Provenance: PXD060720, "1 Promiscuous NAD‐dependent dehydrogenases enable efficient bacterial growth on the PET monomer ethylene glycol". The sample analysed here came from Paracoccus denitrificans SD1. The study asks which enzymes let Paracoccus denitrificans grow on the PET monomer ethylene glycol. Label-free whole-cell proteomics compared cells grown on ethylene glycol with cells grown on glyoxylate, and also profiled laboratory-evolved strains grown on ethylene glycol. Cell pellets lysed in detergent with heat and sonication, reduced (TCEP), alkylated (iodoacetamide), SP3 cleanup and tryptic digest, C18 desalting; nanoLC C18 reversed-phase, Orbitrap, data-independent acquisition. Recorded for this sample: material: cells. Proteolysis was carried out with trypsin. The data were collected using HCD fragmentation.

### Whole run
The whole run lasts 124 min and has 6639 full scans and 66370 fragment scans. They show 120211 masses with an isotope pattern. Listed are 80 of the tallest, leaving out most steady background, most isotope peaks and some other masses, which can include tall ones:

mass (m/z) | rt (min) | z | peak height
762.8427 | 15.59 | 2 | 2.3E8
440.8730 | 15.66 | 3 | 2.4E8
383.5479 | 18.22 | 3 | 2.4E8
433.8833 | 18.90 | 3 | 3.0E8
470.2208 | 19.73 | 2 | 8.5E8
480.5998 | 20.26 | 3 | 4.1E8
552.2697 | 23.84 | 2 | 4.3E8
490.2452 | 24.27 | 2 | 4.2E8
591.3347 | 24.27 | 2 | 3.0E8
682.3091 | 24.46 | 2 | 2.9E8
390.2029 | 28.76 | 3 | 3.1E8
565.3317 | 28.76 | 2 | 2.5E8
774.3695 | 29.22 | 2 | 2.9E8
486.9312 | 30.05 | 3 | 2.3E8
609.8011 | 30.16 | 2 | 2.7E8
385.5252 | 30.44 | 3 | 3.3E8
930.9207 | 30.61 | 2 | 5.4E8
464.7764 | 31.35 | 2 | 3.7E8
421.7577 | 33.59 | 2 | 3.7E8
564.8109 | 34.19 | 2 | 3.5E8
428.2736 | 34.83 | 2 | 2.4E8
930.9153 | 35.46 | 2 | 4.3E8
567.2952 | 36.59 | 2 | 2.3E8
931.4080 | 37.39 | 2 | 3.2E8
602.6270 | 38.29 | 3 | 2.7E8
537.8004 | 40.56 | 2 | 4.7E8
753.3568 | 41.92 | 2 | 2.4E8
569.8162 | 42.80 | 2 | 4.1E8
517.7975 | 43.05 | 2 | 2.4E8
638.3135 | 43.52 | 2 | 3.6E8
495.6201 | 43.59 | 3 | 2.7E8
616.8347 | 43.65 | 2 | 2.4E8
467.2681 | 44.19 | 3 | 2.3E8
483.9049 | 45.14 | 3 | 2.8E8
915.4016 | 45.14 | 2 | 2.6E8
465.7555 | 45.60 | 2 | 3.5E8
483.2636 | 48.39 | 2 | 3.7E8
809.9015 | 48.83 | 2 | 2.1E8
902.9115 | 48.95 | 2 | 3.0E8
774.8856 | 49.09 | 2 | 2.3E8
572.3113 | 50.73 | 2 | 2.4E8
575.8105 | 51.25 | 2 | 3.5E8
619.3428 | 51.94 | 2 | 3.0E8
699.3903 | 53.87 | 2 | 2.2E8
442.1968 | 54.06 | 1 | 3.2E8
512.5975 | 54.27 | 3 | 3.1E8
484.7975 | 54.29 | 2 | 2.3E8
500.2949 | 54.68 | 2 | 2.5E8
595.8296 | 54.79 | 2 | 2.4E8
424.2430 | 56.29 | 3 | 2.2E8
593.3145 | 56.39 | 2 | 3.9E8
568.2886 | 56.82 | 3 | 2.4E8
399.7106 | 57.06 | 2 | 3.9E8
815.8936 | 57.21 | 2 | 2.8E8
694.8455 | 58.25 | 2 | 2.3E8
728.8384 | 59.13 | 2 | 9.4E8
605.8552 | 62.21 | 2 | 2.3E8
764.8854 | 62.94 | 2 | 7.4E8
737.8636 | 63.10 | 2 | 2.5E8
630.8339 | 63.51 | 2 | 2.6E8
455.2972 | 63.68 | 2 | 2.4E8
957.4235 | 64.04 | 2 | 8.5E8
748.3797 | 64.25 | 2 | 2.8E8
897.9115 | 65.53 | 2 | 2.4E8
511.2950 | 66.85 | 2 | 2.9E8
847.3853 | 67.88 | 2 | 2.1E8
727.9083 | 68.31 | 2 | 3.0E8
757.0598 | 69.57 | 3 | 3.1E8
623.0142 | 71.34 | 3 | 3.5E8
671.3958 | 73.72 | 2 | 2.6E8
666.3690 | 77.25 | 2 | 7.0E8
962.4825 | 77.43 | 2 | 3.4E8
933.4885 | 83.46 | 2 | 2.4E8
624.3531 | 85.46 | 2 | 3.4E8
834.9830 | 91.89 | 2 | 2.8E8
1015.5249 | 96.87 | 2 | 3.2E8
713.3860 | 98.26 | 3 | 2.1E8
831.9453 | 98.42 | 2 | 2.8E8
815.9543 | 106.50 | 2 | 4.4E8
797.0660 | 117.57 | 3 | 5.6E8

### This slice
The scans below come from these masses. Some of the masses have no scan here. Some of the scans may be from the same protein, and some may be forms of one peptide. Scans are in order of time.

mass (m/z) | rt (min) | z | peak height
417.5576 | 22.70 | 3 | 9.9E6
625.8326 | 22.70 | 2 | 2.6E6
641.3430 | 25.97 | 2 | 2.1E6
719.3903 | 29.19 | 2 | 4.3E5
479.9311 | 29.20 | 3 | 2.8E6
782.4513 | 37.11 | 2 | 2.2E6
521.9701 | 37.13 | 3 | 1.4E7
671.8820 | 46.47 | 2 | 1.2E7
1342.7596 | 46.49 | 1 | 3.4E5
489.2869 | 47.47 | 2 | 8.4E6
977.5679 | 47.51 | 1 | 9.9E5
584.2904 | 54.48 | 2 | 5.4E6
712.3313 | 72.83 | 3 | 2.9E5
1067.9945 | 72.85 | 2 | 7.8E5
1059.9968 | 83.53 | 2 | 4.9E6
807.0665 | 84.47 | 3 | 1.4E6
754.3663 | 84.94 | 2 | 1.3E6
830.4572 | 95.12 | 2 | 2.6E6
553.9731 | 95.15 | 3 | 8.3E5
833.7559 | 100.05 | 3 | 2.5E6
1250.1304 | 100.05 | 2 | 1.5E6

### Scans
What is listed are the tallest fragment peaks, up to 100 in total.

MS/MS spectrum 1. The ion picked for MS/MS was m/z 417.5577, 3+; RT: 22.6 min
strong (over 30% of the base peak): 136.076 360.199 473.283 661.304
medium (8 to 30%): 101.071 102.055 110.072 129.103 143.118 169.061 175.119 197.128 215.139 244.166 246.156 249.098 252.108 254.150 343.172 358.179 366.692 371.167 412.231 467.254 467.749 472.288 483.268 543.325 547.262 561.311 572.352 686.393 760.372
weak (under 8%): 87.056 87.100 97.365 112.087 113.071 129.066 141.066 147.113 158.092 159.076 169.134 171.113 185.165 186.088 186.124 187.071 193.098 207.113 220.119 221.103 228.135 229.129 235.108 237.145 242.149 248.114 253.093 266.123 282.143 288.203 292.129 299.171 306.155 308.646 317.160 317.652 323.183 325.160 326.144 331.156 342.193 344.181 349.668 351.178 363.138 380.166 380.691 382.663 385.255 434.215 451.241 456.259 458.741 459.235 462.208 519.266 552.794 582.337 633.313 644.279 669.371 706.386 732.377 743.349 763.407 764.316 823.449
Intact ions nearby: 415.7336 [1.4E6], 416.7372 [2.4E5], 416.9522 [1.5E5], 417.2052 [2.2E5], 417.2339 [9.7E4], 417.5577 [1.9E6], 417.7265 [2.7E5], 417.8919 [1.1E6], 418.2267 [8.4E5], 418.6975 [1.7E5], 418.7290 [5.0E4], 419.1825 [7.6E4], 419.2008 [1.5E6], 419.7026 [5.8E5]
Peak annotations: y1 at 175.119; y2 at 246.156; y3 at 360.199; y4 at 473.283; y4 2+ at 237.145; y5 at 572.352; y6 at 686.393; y7 at 823.449; y7 2+ at 412.231; y10 2+ at 561.311; b2 at 187.071; y1-NH3 at 158.092; y2-NH3 at 229.129; y3-NH3 at 343.172; y4-NH3 at 456.259; y6-NH3 at 669.371; y8-NH3 2+ at 467.749; y10-NH3 2+ at 552.794; b2-H2O at 169.061; b3-H2O at 282.143; b5-H2O at 547.262; b6-H2O at 661.304; b6-H2O 2+ at 331.156; b7-H2O at 760.372; b7-H2O 2+ at 380.691; a1 at 102.055; a2 at 159.076; internal GI-CO at 143.118; internal GI at 171.113; internal NA at 186.088; internal LN at 228.135; internal IQ at 242.149; internal HN at 252.108; internal QH at 266.123; internal GIQ at 299.171; internal HNV at 351.178; internal QHN at 380.166; imm. N at 87.056; imm. Q at 101.071; imm. H at 110.072; imm. R-NH3 at 112.087
Peptide candidates: {"EGIQHNVLNAR": "confident, 99%"}
Protein: Protein translocase subunit SecA (secA, A1B592)

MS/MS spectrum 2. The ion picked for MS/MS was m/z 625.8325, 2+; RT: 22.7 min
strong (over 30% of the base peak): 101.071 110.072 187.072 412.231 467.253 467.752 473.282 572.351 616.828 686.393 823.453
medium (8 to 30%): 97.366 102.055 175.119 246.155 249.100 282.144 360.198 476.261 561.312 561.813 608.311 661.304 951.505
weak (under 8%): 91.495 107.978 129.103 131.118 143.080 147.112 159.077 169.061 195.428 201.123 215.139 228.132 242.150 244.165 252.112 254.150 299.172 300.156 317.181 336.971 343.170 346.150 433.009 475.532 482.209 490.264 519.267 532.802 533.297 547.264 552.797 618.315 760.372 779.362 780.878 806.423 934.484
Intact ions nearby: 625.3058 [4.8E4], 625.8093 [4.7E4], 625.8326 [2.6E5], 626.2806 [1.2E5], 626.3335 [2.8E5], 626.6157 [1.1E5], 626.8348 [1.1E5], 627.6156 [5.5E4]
The same neutral mass as scan 1, in a different charge state and at about the same time. The peaks in common include scan 1's y2, y3, y4, y5, y6, y7, y7 2+ and y10 2+.
Peak annotations: y1 at 175.119; y2 at 246.155; y3 at 360.198; y4 at 473.282; y5 at 572.351; y6 at 686.393; y7 at 823.453; y7 2+ at 412.231; y8 at 951.505; y8 2+ at 476.261; y9 2+ at 532.802; y10 2+ at 561.312; b2 at 187.072; b3 at 300.156; y3-NH3 at 343.170; y7-NH3 at 806.423; y8-NH3 at 934.484; y8-NH3 2+ at 467.752; y10-NH3 2+ at 552.797; b2-H2O at 169.061; b3-H2O at 282.144; b5-H2O at 547.264; b6-H2O at 661.304; b7-H2O at 760.372; a1 at 102.055; a2 at 159.077; p-H2O 2+ at 616.828; internal LN at 228.132; internal IQ at 242.150; internal GIQ at 299.172; imm. Q at 101.071; imm. H at 110.072; y10 2+ isotope at 561.813
Peptide candidates: {"EGIQHNVLNAR": "confident, 99%"}
Protein: Protein translocase subunit SecA (secA, A1B592)

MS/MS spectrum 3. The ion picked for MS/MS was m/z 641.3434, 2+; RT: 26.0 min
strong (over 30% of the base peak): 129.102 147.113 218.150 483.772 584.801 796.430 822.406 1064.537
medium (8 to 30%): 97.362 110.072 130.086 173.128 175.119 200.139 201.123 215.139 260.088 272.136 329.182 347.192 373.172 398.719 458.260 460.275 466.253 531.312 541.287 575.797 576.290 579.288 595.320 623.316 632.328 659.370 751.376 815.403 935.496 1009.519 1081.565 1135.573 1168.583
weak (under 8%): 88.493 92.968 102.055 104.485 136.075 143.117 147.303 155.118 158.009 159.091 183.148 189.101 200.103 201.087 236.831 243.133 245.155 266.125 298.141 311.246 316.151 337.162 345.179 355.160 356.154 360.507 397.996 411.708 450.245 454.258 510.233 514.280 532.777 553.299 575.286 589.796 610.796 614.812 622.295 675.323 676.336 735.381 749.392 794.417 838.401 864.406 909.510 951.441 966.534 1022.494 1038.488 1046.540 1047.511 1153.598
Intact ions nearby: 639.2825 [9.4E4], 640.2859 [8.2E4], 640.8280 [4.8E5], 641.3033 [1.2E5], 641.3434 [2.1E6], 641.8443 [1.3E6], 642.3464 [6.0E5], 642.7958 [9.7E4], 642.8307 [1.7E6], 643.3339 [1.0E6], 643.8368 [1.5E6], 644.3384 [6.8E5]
Peak annotations: y1 at 147.113; y2 at 218.150; y3 at 347.192; y4 at 460.275; y5 at 531.312; y6 at 659.370; y7 at 796.430; y7 2+ at 398.719; y8 at 909.510; y9 at 966.534; y9 2+ at 483.772; y10 at 1081.565; y10 2+ at 541.287; y11 at 1168.583; y11 2+ at 584.801; b2 at 201.123; b3 at 316.151; b4 at 373.172; b6 at 623.316; b7 at 751.376; b8 at 822.406; b8 2+ at 411.708; b9 at 935.496; b10 at 1064.537; b10 2+ at 532.777; b11 at 1135.573; y1-H2O at 129.102; y1-NH3 at 130.086; y2-H2O at 200.139; y3-H2O at 329.182; y5-NH3 at 514.280; y11-H2O 2+ at 575.797; y11-NH3 2+ at 576.290; b3-H2O at 298.141; b4-H2O at 355.160; b10-NH3 at 1047.511; a2 at 173.128; a4 at 345.179; a6 at 595.320; a8 at 794.417; internal QA at 200.103; internal EA at 201.087; internal IE-CO at 215.139; internal IE at 243.133; internal SDG at 260.088; internal HQ at 266.125; internal HQA at 337.162; internal LHQA at 450.245; imm. E at 102.055; imm. H at 110.072
Peptide candidates: {"LSDGLHQAIEAK": "confident, 99%"}
Protein: Protein translocase subunit SecA (secA, A1B592)

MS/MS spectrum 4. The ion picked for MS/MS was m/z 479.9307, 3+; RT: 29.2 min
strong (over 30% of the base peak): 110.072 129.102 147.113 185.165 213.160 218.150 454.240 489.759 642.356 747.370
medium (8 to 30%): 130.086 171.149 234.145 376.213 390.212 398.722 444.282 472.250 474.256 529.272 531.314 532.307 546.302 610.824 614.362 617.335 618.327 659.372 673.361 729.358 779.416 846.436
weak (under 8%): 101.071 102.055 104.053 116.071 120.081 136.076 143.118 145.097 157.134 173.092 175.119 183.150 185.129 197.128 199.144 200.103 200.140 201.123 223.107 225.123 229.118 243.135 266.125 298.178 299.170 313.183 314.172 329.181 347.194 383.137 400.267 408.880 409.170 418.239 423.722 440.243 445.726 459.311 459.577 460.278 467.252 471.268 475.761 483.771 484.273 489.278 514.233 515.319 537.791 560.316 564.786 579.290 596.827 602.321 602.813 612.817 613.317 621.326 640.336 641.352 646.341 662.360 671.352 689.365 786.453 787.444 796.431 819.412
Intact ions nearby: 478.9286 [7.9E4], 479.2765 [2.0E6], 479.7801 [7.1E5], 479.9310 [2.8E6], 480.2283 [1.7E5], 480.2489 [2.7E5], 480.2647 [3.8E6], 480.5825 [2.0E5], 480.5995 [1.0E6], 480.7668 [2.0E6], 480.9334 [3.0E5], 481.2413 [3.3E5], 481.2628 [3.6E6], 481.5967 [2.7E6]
Against scan 3, the neutral mass is about 156.10 Da heavier. Shared peaks include that scan's y2, y3, y4, y5, y6, y7, y7 2+ and y9 2+. Moved by the same mass, divided by the ion's charge: that scan's b3 to 472.250 (b4 here), b4 to 529.272 (b5 here), b6 to 779.416 (b7 here), b8 2+ to 489.759 (b9 2+ here), b10 2+ to 610.824 (b11 2+ here).
Peak annotations: y1 at 147.113; y2 at 218.150; y3 at 347.194; y4 at 460.278; y5 at 531.314; y6 at 659.372; y7 at 796.431; y7 2+ at 398.722; y9 2+ at 483.771; b4 at 472.250; b5 at 529.272; b6 at 642.356; b7 at 779.416; b7 2+ at 390.212; b8 2+ at 454.240; b9 2+ at 489.759; b10 2+ at 546.302; b11 2+ at 610.824; b12 2+ at 646.341; y1-H2O at 129.102; y1-NH3 at 130.086; y2-H2O at 200.140; y2-NH3 at 201.123; y3-H2O at 329.181; b8-NH3 2+ at 445.726; b10-NH3 2+ at 537.791; a6 at 614.362; p-NH3 3+ at 474.256; internal AI-CO at 157.134; internal AI at 185.129; internal QA at 200.103; internal IE-H2O at 225.123; internal IE at 243.135; internal HQ at 266.125; internal AIE at 314.172; imm. Q at 101.071; imm. E at 102.055; imm. H at 110.072; y9 2+ isotope at 484.273
Peptide candidates: {"RLSDGLHQAIEAK": "confident, 99%"}
Protein: Protein translocase subunit SecA (secA, A1B592)

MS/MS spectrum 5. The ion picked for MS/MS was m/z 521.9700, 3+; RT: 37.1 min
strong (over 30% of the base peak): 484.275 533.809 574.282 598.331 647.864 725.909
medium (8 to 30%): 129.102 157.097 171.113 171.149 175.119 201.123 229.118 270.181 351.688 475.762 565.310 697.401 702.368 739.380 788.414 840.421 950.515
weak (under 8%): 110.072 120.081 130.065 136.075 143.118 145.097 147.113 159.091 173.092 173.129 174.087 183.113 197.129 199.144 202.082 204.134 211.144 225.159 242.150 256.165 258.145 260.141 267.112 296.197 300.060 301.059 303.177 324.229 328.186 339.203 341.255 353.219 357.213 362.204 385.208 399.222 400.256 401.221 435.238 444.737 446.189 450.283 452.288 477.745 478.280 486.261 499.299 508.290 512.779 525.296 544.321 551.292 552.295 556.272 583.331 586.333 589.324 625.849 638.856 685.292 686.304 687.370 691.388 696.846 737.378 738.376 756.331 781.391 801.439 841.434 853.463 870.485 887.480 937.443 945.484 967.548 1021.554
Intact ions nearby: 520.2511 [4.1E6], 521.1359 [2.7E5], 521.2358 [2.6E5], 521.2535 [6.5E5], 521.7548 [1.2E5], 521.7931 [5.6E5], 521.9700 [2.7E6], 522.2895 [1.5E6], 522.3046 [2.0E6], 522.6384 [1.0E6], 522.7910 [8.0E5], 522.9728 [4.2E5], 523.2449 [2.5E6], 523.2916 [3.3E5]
Peak annotations: y1 at 175.119; y2 at 303.177; y4 at 499.299; y7 at 870.485; y8 at 967.548; y8 2+ at 484.275; y9 2+ at 533.809; y10 2+ at 598.331; y11 2+ at 647.864; y12 2+ at 697.401; y13 2+ at 725.909; b2 at 171.113; b3 at 270.181; y7-NH3 at 853.463; y8-NH3 at 950.515; y8-NH3 2+ at 475.762; y9-NH3 2+ at 525.296; y10-H2O 2+ at 589.324; y11-H2O 2+ at 638.856; a2 at 143.118; internal GV-CO at 129.102; internal GV at 157.097; internal VV-CO at 171.149; internal VP at 197.129; internal VV at 199.144; internal VE-CO at 201.123; internal VE at 229.118; internal GVV at 256.165; internal VVE at 328.186; internal GVVE at 385.208
Peptide candidates: {"LGVVEVPTNRPVQR": "confident, 99%"}
Protein: Protein translocase subunit SecA (secA, A1B592)

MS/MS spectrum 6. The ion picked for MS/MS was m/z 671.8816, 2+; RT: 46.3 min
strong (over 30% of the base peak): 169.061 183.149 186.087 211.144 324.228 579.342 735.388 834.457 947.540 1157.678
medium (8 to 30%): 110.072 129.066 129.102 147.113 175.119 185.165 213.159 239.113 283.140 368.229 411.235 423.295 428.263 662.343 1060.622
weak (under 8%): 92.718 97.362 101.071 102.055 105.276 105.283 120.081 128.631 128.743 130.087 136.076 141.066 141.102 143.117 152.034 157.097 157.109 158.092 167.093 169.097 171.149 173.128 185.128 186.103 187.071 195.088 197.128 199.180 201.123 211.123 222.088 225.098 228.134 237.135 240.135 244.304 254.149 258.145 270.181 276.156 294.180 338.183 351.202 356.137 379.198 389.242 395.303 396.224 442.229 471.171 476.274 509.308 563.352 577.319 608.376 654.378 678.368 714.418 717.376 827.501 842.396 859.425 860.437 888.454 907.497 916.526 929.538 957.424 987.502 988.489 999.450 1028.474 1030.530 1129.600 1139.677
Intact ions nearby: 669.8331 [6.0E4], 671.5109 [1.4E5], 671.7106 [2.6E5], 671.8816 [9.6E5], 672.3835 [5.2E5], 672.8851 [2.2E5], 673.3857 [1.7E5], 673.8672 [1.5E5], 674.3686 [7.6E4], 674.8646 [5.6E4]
Peak annotations: y1 at 147.113; y2 at 276.156; y3 at 389.242; y4 at 476.274; y5 at 577.319; y6 at 678.368; y7 at 735.388; y8 at 834.457; y9 at 947.540; y10 at 1060.622; y11 at 1157.678; y11 2+ at 579.342; b2 at 186.087; b3 at 283.140; b4 at 396.224; b5 at 509.308; b6 at 608.376; y1-H2O at 129.102; y1-NH3 at 130.087; y2-H2O at 258.145; y7-H2O at 717.376; y9-H2O at 929.538; y11-H2O at 1139.677; b2-NH3 at 169.061; b4-NH3 at 379.198; a2 at 158.092; a4 at 368.229; internal VG at 157.097; internal SI-CO at 173.128; internal PI-CO at 183.149; internal LV-CO at 185.165; internal SI at 201.123; internal PI at 211.144; internal LV at 213.159; internal LVG at 270.181; internal PIL at 324.228; internal PILV at 423.295; imm. Q at 101.071; imm. E at 102.055
Peptide candidates: {"GQPILVGTTSIEK": "confident, 99%"}
Protein: Protein translocase subunit SecA (secA, A1B592)

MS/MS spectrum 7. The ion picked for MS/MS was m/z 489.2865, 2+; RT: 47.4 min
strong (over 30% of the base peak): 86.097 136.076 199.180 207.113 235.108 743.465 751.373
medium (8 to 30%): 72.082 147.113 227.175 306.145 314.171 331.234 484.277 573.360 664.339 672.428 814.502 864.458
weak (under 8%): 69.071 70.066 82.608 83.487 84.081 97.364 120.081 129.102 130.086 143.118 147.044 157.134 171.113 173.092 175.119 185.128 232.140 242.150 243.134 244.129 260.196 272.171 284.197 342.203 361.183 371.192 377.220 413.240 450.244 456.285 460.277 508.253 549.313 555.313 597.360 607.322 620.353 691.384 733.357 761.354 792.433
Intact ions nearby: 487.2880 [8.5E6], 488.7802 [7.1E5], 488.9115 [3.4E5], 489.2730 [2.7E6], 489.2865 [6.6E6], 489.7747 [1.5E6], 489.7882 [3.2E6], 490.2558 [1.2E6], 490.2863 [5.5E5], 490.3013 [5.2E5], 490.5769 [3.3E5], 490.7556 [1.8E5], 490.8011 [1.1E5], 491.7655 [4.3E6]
Peak annotations: y1 at 147.113; y2 at 260.196; y3 at 331.234; y4 at 460.277; y5 at 573.360; y6 at 672.428; y7 at 743.465; y8 at 814.502; b2 at 235.108; b3 at 306.145; y1-H2O at 129.102; y1-NH3 at 130.086; a2 at 207.113; internal AV-CO at 143.118; internal AI-CO at 157.134; internal AV at 171.113; internal AI at 185.128; internal AAV at 242.150; internal IE at 243.134; internal AVI at 284.197; internal IEA at 314.171; internal VIE at 342.203; internal AVIE at 413.240; imm. V at 72.082; imm. K-NH3 at 84.081; imm. L/I at 86.097; imm. Y at 136.076
Peptide candidates: {"YAAVIEAIK": "confident, 99%"}
Protein: Protein translocase subunit SecA (secA, A1B592)
Another precursor seems to contribute: ILSGVFEGR (2+), giving y1 at 175.119; b2 at 227.175; y2 at 232.140; y3 at 361.183; y4 at 508.253; y5 at 607.322; y6 at 664.339; y7 at 751.373; y8 at 864.458

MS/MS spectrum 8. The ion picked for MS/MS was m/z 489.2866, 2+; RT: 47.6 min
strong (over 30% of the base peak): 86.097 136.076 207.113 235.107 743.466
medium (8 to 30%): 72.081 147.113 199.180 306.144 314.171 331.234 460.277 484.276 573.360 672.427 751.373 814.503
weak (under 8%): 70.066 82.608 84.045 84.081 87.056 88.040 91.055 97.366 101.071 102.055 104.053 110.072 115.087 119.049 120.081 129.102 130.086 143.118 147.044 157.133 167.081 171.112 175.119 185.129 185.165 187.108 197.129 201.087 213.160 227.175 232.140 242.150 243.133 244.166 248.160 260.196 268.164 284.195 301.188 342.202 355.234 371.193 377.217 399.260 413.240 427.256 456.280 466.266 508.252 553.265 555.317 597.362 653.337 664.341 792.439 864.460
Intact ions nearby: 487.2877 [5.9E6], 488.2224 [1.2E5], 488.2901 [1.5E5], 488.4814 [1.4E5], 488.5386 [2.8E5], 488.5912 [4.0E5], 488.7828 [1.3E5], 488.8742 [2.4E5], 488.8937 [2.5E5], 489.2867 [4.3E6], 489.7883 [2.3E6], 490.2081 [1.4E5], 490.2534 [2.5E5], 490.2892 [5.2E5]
Same precursor as scan 7 and at about the same time. The peaks in common include that scan's y1, y2, y3, y4, y5, y6, y7 and y8.
Peak annotations: y1 at 147.113; y2 at 260.196; y3 at 331.234; y4 at 460.277; y5 at 573.360; y6 at 672.427; y7 at 743.466; y8 at 814.503; b2 at 235.107; b3 at 306.144; y1-H2O at 129.102; y1-NH3 at 130.086; a2 at 207.113; internal AV-CO at 143.118; internal AI-CO at 157.133; internal AV at 171.112; internal AI at 185.129; internal VI-CO at 185.165; internal EA at 201.087; internal VI at 213.160; internal AAV at 242.150; internal IE at 243.133; internal AVI at 284.195; internal IEA at 314.171; internal VIE at 342.202; internal AAVI at 355.234; internal AVIE at 413.240; internal IEAI at 427.256; imm. V at 72.081; imm. E-H2O at 84.045; imm. K-NH3 at 84.081; imm. L/I at 86.097; imm. E at 102.055; imm. Y at 136.076
Peptide candidates: {"YAAVIEAIK": "confident, 99%"}
Protein: Protein translocase subunit SecA (secA, A1B592)
Another precursor seems to contribute: ILSGVFEGR (2+), giving y1 at 175.119; b2 at 227.175; y2 at 232.140; y4 at 508.252; y6 at 664.341; y7 at 751.373; y8 at 864.460

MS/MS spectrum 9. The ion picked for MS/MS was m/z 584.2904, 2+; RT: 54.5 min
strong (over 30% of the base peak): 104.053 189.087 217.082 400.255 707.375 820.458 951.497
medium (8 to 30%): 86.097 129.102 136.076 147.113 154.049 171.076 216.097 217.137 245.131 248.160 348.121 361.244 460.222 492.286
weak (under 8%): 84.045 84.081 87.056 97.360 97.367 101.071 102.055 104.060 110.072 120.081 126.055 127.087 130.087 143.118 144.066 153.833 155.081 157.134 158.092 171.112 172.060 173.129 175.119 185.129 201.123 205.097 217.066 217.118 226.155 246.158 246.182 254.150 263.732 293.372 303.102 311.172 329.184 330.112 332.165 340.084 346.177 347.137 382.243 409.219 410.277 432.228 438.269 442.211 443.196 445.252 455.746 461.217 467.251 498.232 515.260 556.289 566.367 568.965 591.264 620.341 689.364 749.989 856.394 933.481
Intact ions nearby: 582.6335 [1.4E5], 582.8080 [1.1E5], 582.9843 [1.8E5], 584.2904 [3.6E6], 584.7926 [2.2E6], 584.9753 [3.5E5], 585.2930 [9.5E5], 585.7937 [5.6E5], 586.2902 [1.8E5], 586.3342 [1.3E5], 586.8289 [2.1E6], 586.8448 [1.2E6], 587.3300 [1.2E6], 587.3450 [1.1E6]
Peak annotations: y1 at 147.113; y2 at 248.160; y3 at 361.244; y4 at 492.286; y5 at 620.341; y6 at 707.375; y7 at 820.458; y8 at 951.497; b2 at 217.082; b3 at 348.121; y1-H2O at 129.102; y1-NH3 at 130.087; y6-H2O at 689.364; y8-H2O at 933.481; y8-H2O 2+ at 467.251; b3-H2O at 330.112; b4-H2O at 443.196; a2 at 189.087; internal LS-CO at 173.129; internal LS at 201.123; internal SQ at 216.097; internal ML-CO at 217.137; internal ML at 245.131; internal LSQ-H2O at 311.172; internal LSQ at 329.184; internal MLS at 332.165; internal MLT at 346.177; internal SQM at 347.137; internal MLSQ at 460.222; imm. E-H2O at 84.045; imm. K-NH3 at 84.081; imm. L/I at 86.097; imm. Q at 101.071; imm. E at 102.055; imm. M at 104.053
Peptide candidates: {"SEMLSQMLTK": "confident, 99%"}
Protein: Protein translocase subunit SecA (secA, A1B592)

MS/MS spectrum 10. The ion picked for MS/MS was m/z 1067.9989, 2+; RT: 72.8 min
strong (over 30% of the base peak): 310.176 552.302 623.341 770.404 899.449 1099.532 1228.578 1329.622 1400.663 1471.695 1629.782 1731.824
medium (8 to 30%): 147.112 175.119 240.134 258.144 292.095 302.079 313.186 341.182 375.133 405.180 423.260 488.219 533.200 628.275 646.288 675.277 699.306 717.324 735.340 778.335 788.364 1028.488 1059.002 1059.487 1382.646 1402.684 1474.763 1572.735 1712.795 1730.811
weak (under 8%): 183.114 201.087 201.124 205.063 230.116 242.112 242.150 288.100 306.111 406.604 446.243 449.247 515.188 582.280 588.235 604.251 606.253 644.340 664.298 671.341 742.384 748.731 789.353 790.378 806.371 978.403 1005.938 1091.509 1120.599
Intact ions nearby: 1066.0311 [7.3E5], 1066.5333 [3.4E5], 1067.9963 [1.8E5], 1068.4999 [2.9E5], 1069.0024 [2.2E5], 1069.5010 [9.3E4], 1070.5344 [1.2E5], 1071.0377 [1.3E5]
Peak annotations: y1 at 147.112; y2 at 310.176; y3 at 423.260; y4 at 552.302; y5 at 623.341; y6 at 770.404; y7 at 899.449; y8 at 1028.488; y9 at 1099.532; y10 at 1228.578; y11 at 1329.622; y12 at 1400.663; y13 at 1471.695; y14 at 1572.735; y15 at 1629.782; y16 at 1730.811; b2 at 201.124; b3 at 258.144; b4 at 405.180; b7 at 664.298; b8 at 735.340; b9 at 806.371; y12-H2O at 1382.646; y16-H2O at 1712.795; b2-H2O at 183.114; b3-H2O at 240.134; b4-CH4SO at 341.182; b5-H2O at 488.219; b7-H2O at 646.288; b8-CH4SO at 671.341; b8-H2O at 717.324; b9-H2O at 788.364; p-H2O 2+ at 1059.002; p-NH3 2+ at 1059.487; internal EA at 201.087; internal GM[Oxidation] at 205.063; internal GTA at 230.116; internal GM[Oxidation]T-H2O at 288.100; internal SGM[Oxidation] at 292.095; internal GM[Oxidation]T at 306.111; y16 isotope at 1731.824
Peptide candidates: {"LSGM[Oxidation]TGTAATEAEEFAEIYK": "confident, 99%"}
Protein: Protein translocase subunit SecA (secA, A1B592)

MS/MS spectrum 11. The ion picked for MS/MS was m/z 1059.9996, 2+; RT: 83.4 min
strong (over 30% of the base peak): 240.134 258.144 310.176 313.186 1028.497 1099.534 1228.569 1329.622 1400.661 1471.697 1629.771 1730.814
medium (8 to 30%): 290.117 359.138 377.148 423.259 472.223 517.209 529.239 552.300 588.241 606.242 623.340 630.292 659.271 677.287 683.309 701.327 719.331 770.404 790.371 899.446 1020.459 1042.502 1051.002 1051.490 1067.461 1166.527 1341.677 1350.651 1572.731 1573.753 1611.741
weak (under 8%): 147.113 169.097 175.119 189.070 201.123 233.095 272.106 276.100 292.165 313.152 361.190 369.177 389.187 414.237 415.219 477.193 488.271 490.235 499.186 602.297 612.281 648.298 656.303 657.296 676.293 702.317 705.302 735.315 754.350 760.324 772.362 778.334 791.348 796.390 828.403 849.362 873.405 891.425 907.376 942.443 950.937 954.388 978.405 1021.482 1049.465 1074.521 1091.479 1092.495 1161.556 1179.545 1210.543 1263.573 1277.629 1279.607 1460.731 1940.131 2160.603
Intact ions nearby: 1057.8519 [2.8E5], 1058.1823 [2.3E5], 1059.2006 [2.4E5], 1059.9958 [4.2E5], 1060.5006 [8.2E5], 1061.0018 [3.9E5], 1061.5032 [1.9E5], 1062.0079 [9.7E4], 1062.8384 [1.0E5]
Relative to scan 10, this peptide measures about 16.00 Da lighter. Recurring here: scan 10's y9, y10, y11, y12, y13, y14, y15 and y16. Shifted by that mass: that scan's b4 to 389.187, b7 to 648.298, b8 to 719.331, b9 to 790.371.
Peak annotations: y1 at 147.113; y2 at 310.176; y3 at 423.259; y4 at 552.300; y5 at 623.340; y6 at 770.404; y7 at 899.446; y8 at 1028.497; y9 at 1099.534; y10 at 1228.569; y11 at 1329.622; y12 at 1400.661; y13 at 1471.697; y14 at 1572.731; y15 at 1629.771; y16 at 1730.814; b2 at 201.123; b3 at 258.144; b4 at 389.187; b5 at 490.235; b7 at 648.298; b8 at 719.331; b9 at 790.371; b10 at 891.425; b11 at 1020.459; y2-H2O at 292.165; y10-H2O at 1210.543; y11-H2O 2+ at 656.303; y15-H2O at 1611.741; y18-H2O 2+ at 950.937; b3-H2O at 240.134; b5-H2O at 472.223; b6-H2O at 529.239; b7-H2O at 630.292; b8-H2O at 701.327; b9-H2O at 772.362; b10-H2O at 873.405; a4 at 361.190; p-H2O 2+ at 1051.002; p-NH3 2+ at 1051.490; internal GM at 189.070; internal MT at 233.095; internal GMT-H2O at 272.106; internal SGM at 276.100; internal GMT at 290.117; internal SGMT at 377.148
Peptide candidates: {"LSGMTGTAATEAEEFAEIYK": "confident, 99%"}
Protein: Protein translocase subunit SecA (secA, A1B592)

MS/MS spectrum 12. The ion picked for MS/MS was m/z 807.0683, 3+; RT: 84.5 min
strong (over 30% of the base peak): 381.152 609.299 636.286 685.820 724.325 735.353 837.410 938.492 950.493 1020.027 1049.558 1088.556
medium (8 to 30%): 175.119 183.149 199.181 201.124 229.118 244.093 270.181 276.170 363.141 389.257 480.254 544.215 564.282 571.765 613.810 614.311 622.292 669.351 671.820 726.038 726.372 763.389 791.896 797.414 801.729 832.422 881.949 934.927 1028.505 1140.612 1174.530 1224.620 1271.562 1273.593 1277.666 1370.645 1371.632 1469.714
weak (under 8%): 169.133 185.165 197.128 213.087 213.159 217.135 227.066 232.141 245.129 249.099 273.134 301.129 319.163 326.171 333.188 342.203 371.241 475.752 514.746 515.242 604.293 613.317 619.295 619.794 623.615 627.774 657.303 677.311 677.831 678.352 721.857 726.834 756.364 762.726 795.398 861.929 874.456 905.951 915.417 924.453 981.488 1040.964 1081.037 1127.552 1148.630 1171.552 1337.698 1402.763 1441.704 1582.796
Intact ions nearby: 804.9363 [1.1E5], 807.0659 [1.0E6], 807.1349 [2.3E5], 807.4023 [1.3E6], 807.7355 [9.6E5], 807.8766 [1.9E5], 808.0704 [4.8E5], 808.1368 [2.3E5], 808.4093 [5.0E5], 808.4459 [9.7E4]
Peak annotations: y1 at 175.119; y2 at 232.141; y3 at 333.188; y4 at 480.254; y5 at 609.299; y6 at 724.325; y7 at 837.410; y8 at 950.493; y8 2+ at 475.752; y9 at 1049.558; y10 at 1148.630; y11 at 1277.666; y14 2+ at 832.422; y15 2+ at 881.949; y16 2+ at 938.492; y17 2+ at 1020.027; y18 2+ at 1088.556; y18 3+ at 726.038; b2 at 244.093; b3 at 381.152; b4 at 544.215; b5 at 657.303; b6 at 756.364; b9 2+ at 571.765; b10 at 1271.562; b10 2+ at 636.286; b11 at 1370.645; b11 2+ at 685.820; b12 at 1469.714; b12 2+ at 735.353; b13 at 1582.796; b13 2+ at 791.896; b15 2+ at 905.951; b2-NH3 at 227.066; b3-H2O at 363.141; b10-NH3 2+ at 627.774; b11-NH3 2+ at 677.311; b12-NH3 2+ at 726.834; a12 at 1441.704; internal IV-CO at 185.165; internal EV-CO at 201.124; internal IV at 213.159; internal EV at 229.118; internal HY-CO at 273.134; internal HY at 301.129; internal LID at 342.203; y18 3+ isotope at 726.372
Peptide candidates: {"DQHYIVRDDEVVLIDEFTGR": "confident, 99%"}
Protein: Protein translocase subunit SecA (secA, A1B592)

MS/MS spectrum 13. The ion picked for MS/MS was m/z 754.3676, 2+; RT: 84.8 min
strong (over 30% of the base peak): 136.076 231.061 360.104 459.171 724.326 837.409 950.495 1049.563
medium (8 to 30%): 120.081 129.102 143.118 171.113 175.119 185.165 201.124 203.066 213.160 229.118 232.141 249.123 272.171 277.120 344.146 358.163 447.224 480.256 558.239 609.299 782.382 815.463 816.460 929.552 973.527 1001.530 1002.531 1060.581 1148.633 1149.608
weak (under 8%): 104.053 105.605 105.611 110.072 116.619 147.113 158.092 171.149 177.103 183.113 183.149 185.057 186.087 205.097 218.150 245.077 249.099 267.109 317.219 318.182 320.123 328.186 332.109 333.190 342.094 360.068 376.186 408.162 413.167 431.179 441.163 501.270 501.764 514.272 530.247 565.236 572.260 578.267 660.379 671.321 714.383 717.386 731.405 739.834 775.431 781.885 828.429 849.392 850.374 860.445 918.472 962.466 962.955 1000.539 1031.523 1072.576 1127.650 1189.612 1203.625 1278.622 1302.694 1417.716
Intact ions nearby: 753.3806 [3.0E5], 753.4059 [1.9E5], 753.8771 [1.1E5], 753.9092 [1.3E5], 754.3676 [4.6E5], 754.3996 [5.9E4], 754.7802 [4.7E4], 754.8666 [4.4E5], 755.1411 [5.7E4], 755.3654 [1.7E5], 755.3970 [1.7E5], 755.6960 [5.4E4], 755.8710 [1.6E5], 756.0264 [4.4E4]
Relative to scan 12, the neutral mass is about 911.46 Da lighter. Shared peaks include that scan's y3, y4, y5, y6, y7, y8, y9 and y10. Shifted by that mass: scan 12's b10 to 360.104 (b3 here), b11 to 459.171 (b4 here), b12 to 558.239 (b5 here), b13 to 671.321 (b6 here).
Peak annotations: y1 at 175.119; y2 at 232.141; y3 at 333.190; y4 at 480.256; y5 at 609.299; y6 at 724.326; y7 at 837.409; y8 at 950.495; y9 at 1049.563; y10 at 1148.633; b2 at 231.061; b3 at 360.104; b4 at 459.171; b5 at 558.239; b6 at 671.321; y1-NH3 at 158.092; b3-H2O at 342.094; b4-H2O at 441.163; a2 at 203.066; a3 at 332.109; a4 at 431.179; a5 at 530.247; internal VL-CO at 185.165; internal EV-CO at 201.124; internal VL at 213.160; internal EV at 229.118; internal DE at 245.077; internal FT at 249.123; internal EF at 277.120; internal EVV at 328.186; internal DEV at 344.146; internal IDE at 358.163; imm. F at 120.081
Peptide candidates: {"DDEVVLIDEFTGR": "confident, 99%"}
Protein: Protein translocase subunit SecA (secA, A1B592)

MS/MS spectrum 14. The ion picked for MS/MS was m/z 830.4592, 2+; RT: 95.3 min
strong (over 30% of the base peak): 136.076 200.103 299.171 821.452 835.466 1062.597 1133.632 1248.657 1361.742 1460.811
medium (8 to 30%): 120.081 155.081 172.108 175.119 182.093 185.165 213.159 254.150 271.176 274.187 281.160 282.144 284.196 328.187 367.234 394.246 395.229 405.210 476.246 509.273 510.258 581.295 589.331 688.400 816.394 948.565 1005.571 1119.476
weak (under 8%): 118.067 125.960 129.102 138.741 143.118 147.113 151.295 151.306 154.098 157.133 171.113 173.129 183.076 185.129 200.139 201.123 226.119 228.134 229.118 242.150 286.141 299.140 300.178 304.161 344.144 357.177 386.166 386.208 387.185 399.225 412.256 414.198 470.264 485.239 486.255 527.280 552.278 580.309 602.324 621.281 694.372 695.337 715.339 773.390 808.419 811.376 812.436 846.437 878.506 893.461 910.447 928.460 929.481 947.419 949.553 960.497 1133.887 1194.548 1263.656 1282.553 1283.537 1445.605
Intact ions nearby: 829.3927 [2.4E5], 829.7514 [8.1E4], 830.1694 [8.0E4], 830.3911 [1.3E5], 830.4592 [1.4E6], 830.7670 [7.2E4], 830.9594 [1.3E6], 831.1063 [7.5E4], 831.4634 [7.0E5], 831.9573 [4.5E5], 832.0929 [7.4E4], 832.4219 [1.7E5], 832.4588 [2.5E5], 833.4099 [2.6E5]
Peak annotations: y1 at 175.119; y2 at 304.161; y3 at 405.210; y4 at 476.246; y5 at 589.331; y6 at 688.400; y7 at 835.466; y9 at 1005.571; y10 at 1062.597; y11 at 1133.632; y12 at 1248.657; y13 at 1361.742; y14 at 1460.811; b2 at 200.103; b3 at 299.171; b4 at 412.256; b5 at 527.280; b2-H2O at 182.093; b2-NH3 at 183.076; b3-H2O at 281.160; b3-NH3 at 282.144; b4-H2O at 394.246; b4-NH3 at 395.229; b5-H2O at 509.273; b5-NH3 at 510.258; b6-H2O at 580.309; b6-NH3 at 581.295; b8-NH3 at 695.337; b9-NH3 at 808.419; a2 at 172.108; a3 at 271.176; p-H2O 2+ at 821.452; internal AV-CO at 143.118; internal LA-CO at 157.133; internal AV at 171.113; internal LA at 185.129; internal VL-CO at 185.165; internal LD-CO at 201.123; internal VL at 213.159; internal GGL at 228.134; internal LD at 229.118; internal AVL at 284.196; internal VLD at 328.187; internal LDAG at 357.177; internal AVLD at 399.225; imm. F at 120.081
Peptide candidates: {"QAVLDAGGLFVLATER": "confident, 99%"}
Protein: Protein translocase subunit SecA (secA, A1B592)

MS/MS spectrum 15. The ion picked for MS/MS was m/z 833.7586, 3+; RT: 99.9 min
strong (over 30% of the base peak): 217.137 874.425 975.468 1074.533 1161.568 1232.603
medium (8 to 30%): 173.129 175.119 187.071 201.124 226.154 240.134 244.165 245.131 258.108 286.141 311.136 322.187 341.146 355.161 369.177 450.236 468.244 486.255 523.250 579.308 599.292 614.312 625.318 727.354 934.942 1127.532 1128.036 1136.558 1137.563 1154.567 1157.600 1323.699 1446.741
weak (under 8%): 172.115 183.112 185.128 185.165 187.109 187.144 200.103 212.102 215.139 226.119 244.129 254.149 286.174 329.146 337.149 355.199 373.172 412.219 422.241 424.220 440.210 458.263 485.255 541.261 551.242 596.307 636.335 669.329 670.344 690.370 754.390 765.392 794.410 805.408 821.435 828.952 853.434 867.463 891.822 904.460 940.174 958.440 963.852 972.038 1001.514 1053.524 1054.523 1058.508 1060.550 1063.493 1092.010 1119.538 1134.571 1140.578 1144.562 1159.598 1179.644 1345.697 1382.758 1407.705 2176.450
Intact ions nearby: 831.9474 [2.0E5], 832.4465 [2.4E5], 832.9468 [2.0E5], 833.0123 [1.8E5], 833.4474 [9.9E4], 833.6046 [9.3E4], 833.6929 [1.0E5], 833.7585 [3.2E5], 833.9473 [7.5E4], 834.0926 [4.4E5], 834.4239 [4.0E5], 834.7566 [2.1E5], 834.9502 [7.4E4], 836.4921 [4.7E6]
Peak annotations: y1 at 175.119; y2 at 322.187; y3 at 485.255; y4 at 599.292; y5 at 727.354; y6 at 874.425; y7 at 975.468; y8 at 1074.533; y9 at 1161.568; y10 at 1232.603; y11 at 1345.697; y12 at 1446.741; b2 at 187.071; b3 at 286.141; b4 at 373.172; b5 at 486.255; b6 at 614.312; b10 at 1053.524; b11 at 1154.567; y7-NH3 at 958.440; y14-H2O 2+ at 821.435; b4-H2O at 355.161; b5-H2O at 468.244; b6-H2O at 596.307; b11-H2O at 1136.558; b14-H2O at 1407.705; a5 at 458.263; internal SI-CO at 173.129; internal SI-H2O at 183.112; internal LA at 185.128; internal VS at 187.109; internal TL-CO at 187.144; internal SI at 201.124; internal TL at 215.139; internal QP at 226.119; internal GVS at 244.129; internal TLA at 286.174; internal PEN at 341.146; internal PENVT at 541.261; b10 isotope at 1054.523; b11-H2O isotope at 1137.563
Peptide candidates: {"EGVSIQPENVTLASVTFQNYFR": "confident, 99%"}
Protein: Protein translocase subunit SecA (secA, A1B592)

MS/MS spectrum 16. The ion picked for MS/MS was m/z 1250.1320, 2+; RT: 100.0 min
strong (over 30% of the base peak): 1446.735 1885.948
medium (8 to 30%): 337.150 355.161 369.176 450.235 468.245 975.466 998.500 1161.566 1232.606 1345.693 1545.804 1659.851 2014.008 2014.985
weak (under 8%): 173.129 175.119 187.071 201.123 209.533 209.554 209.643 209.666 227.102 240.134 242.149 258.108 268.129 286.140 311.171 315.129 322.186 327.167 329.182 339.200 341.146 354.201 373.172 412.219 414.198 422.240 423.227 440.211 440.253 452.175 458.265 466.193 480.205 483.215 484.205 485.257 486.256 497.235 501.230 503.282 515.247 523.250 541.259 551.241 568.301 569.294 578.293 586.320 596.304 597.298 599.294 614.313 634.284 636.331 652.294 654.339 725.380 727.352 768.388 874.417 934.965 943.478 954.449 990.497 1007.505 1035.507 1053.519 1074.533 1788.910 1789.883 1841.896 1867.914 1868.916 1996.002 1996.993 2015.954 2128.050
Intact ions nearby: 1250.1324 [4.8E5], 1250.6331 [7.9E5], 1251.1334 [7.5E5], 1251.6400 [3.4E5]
The same neutral mass as scan 15, in a different charge state and at about the same time. The peaks in common include scan 15's y5, y6, y7, y8, y9, y10, y11 and y12.
Peak annotations: y1 at 175.119; y2 at 322.186; y4 at 599.294; y5 at 727.352; y6 at 874.417; y7 at 975.466; y8 at 1074.533; y9 at 1161.566; y10 at 1232.606; y11 at 1345.693; y12 at 1446.735; y13 at 1545.804; y14 at 1659.851; y16 at 1885.948; y16 2+ at 943.478; y17 at 2014.008; y17 2+ at 1007.505; b2 at 187.071; b3 at 286.140; b4 at 373.172; b5 at 486.256; b6 at 614.313; b9 at 954.449; b10 at 1053.519; y16-H2O at 1867.914; y16-NH3 at 1868.916; y16-NH3 2+ at 934.965; y17-H2O at 1996.002; y17-H2O 2+ at 998.500; b3-H2O at 268.129; b4-H2O at 355.161; b5-H2O at 468.245; b6-H2O at 596.304; b10-H2O at 1035.507; b19-H2O at 1996.993; a6 at 586.320; internal SI-CO at 173.129; internal SI at 201.123; internal PE at 227.102; internal IQ at 242.149; internal SIQ-H2O at 311.171; internal SIQ at 329.182; internal IQP at 339.200; internal PEN at 341.146; internal PENV at 440.211; internal PENVT at 541.259
Peptide candidates: {"EGVSIQPENVTLASVTFQNYFR": "confident, 99%"}
Protein: Protein translocase subunit SecA (secA, A1B592)

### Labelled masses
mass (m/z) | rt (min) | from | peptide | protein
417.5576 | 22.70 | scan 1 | EGIQHNVLNAR | secA
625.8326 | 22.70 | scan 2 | EGIQHNVLNAR | secA
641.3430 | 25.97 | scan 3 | LSDGLHQAIEAK | secA
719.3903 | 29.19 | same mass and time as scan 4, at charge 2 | RLSDGLHQAIEAK | secA
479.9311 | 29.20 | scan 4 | RLSDGLHQAIEAK | secA
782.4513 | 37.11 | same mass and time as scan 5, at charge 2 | LGVVEVPTNRPVQR | secA
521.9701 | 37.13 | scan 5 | LGVVEVPTNRPVQR | secA
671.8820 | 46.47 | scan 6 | GQPILVGTTSIEK | secA
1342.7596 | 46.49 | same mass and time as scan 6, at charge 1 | GQPILVGTTSIEK | secA
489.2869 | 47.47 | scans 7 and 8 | YAAVIEAIK | secA
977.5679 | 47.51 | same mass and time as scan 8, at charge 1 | YAAVIEAIK | secA
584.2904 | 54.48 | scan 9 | SEMLSQMLTK | secA
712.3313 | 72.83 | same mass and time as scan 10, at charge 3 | LSGM[Oxidation]TGTAATEAEEFAEIYK | secA
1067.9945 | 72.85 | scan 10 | LSGM[Oxidation]TGTAATEAEEFAEIYK | secA
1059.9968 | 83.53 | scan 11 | LSGMTGTAATEAEEFAEIYK | secA
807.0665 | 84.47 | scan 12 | DQHYIVRDDEVVLIDEFTGR | secA
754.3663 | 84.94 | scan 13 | DDEVVLIDEFTGR | secA
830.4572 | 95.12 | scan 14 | QAVLDAGGLFVLATER | secA
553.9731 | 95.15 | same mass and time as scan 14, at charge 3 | QAVLDAGGLFVLATER | secA
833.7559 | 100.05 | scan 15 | EGVSIQPENVTLASVTFQNYFR | secA
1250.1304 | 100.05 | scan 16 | EGVSIQPENVTLASVTFQNYFR | secA

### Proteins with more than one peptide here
- Scans 1, 2, 3, 4, 5, 6, 7, 8, 9, 10, 11, 12, 13, 14, 15 and 16: 12 peptides of Protein translocase subunit SecA (secA, A1B592). These scans cover residues 313-332, 338-372, 377-410, 425-433, 439-472 and 541-556 of its 901 residues.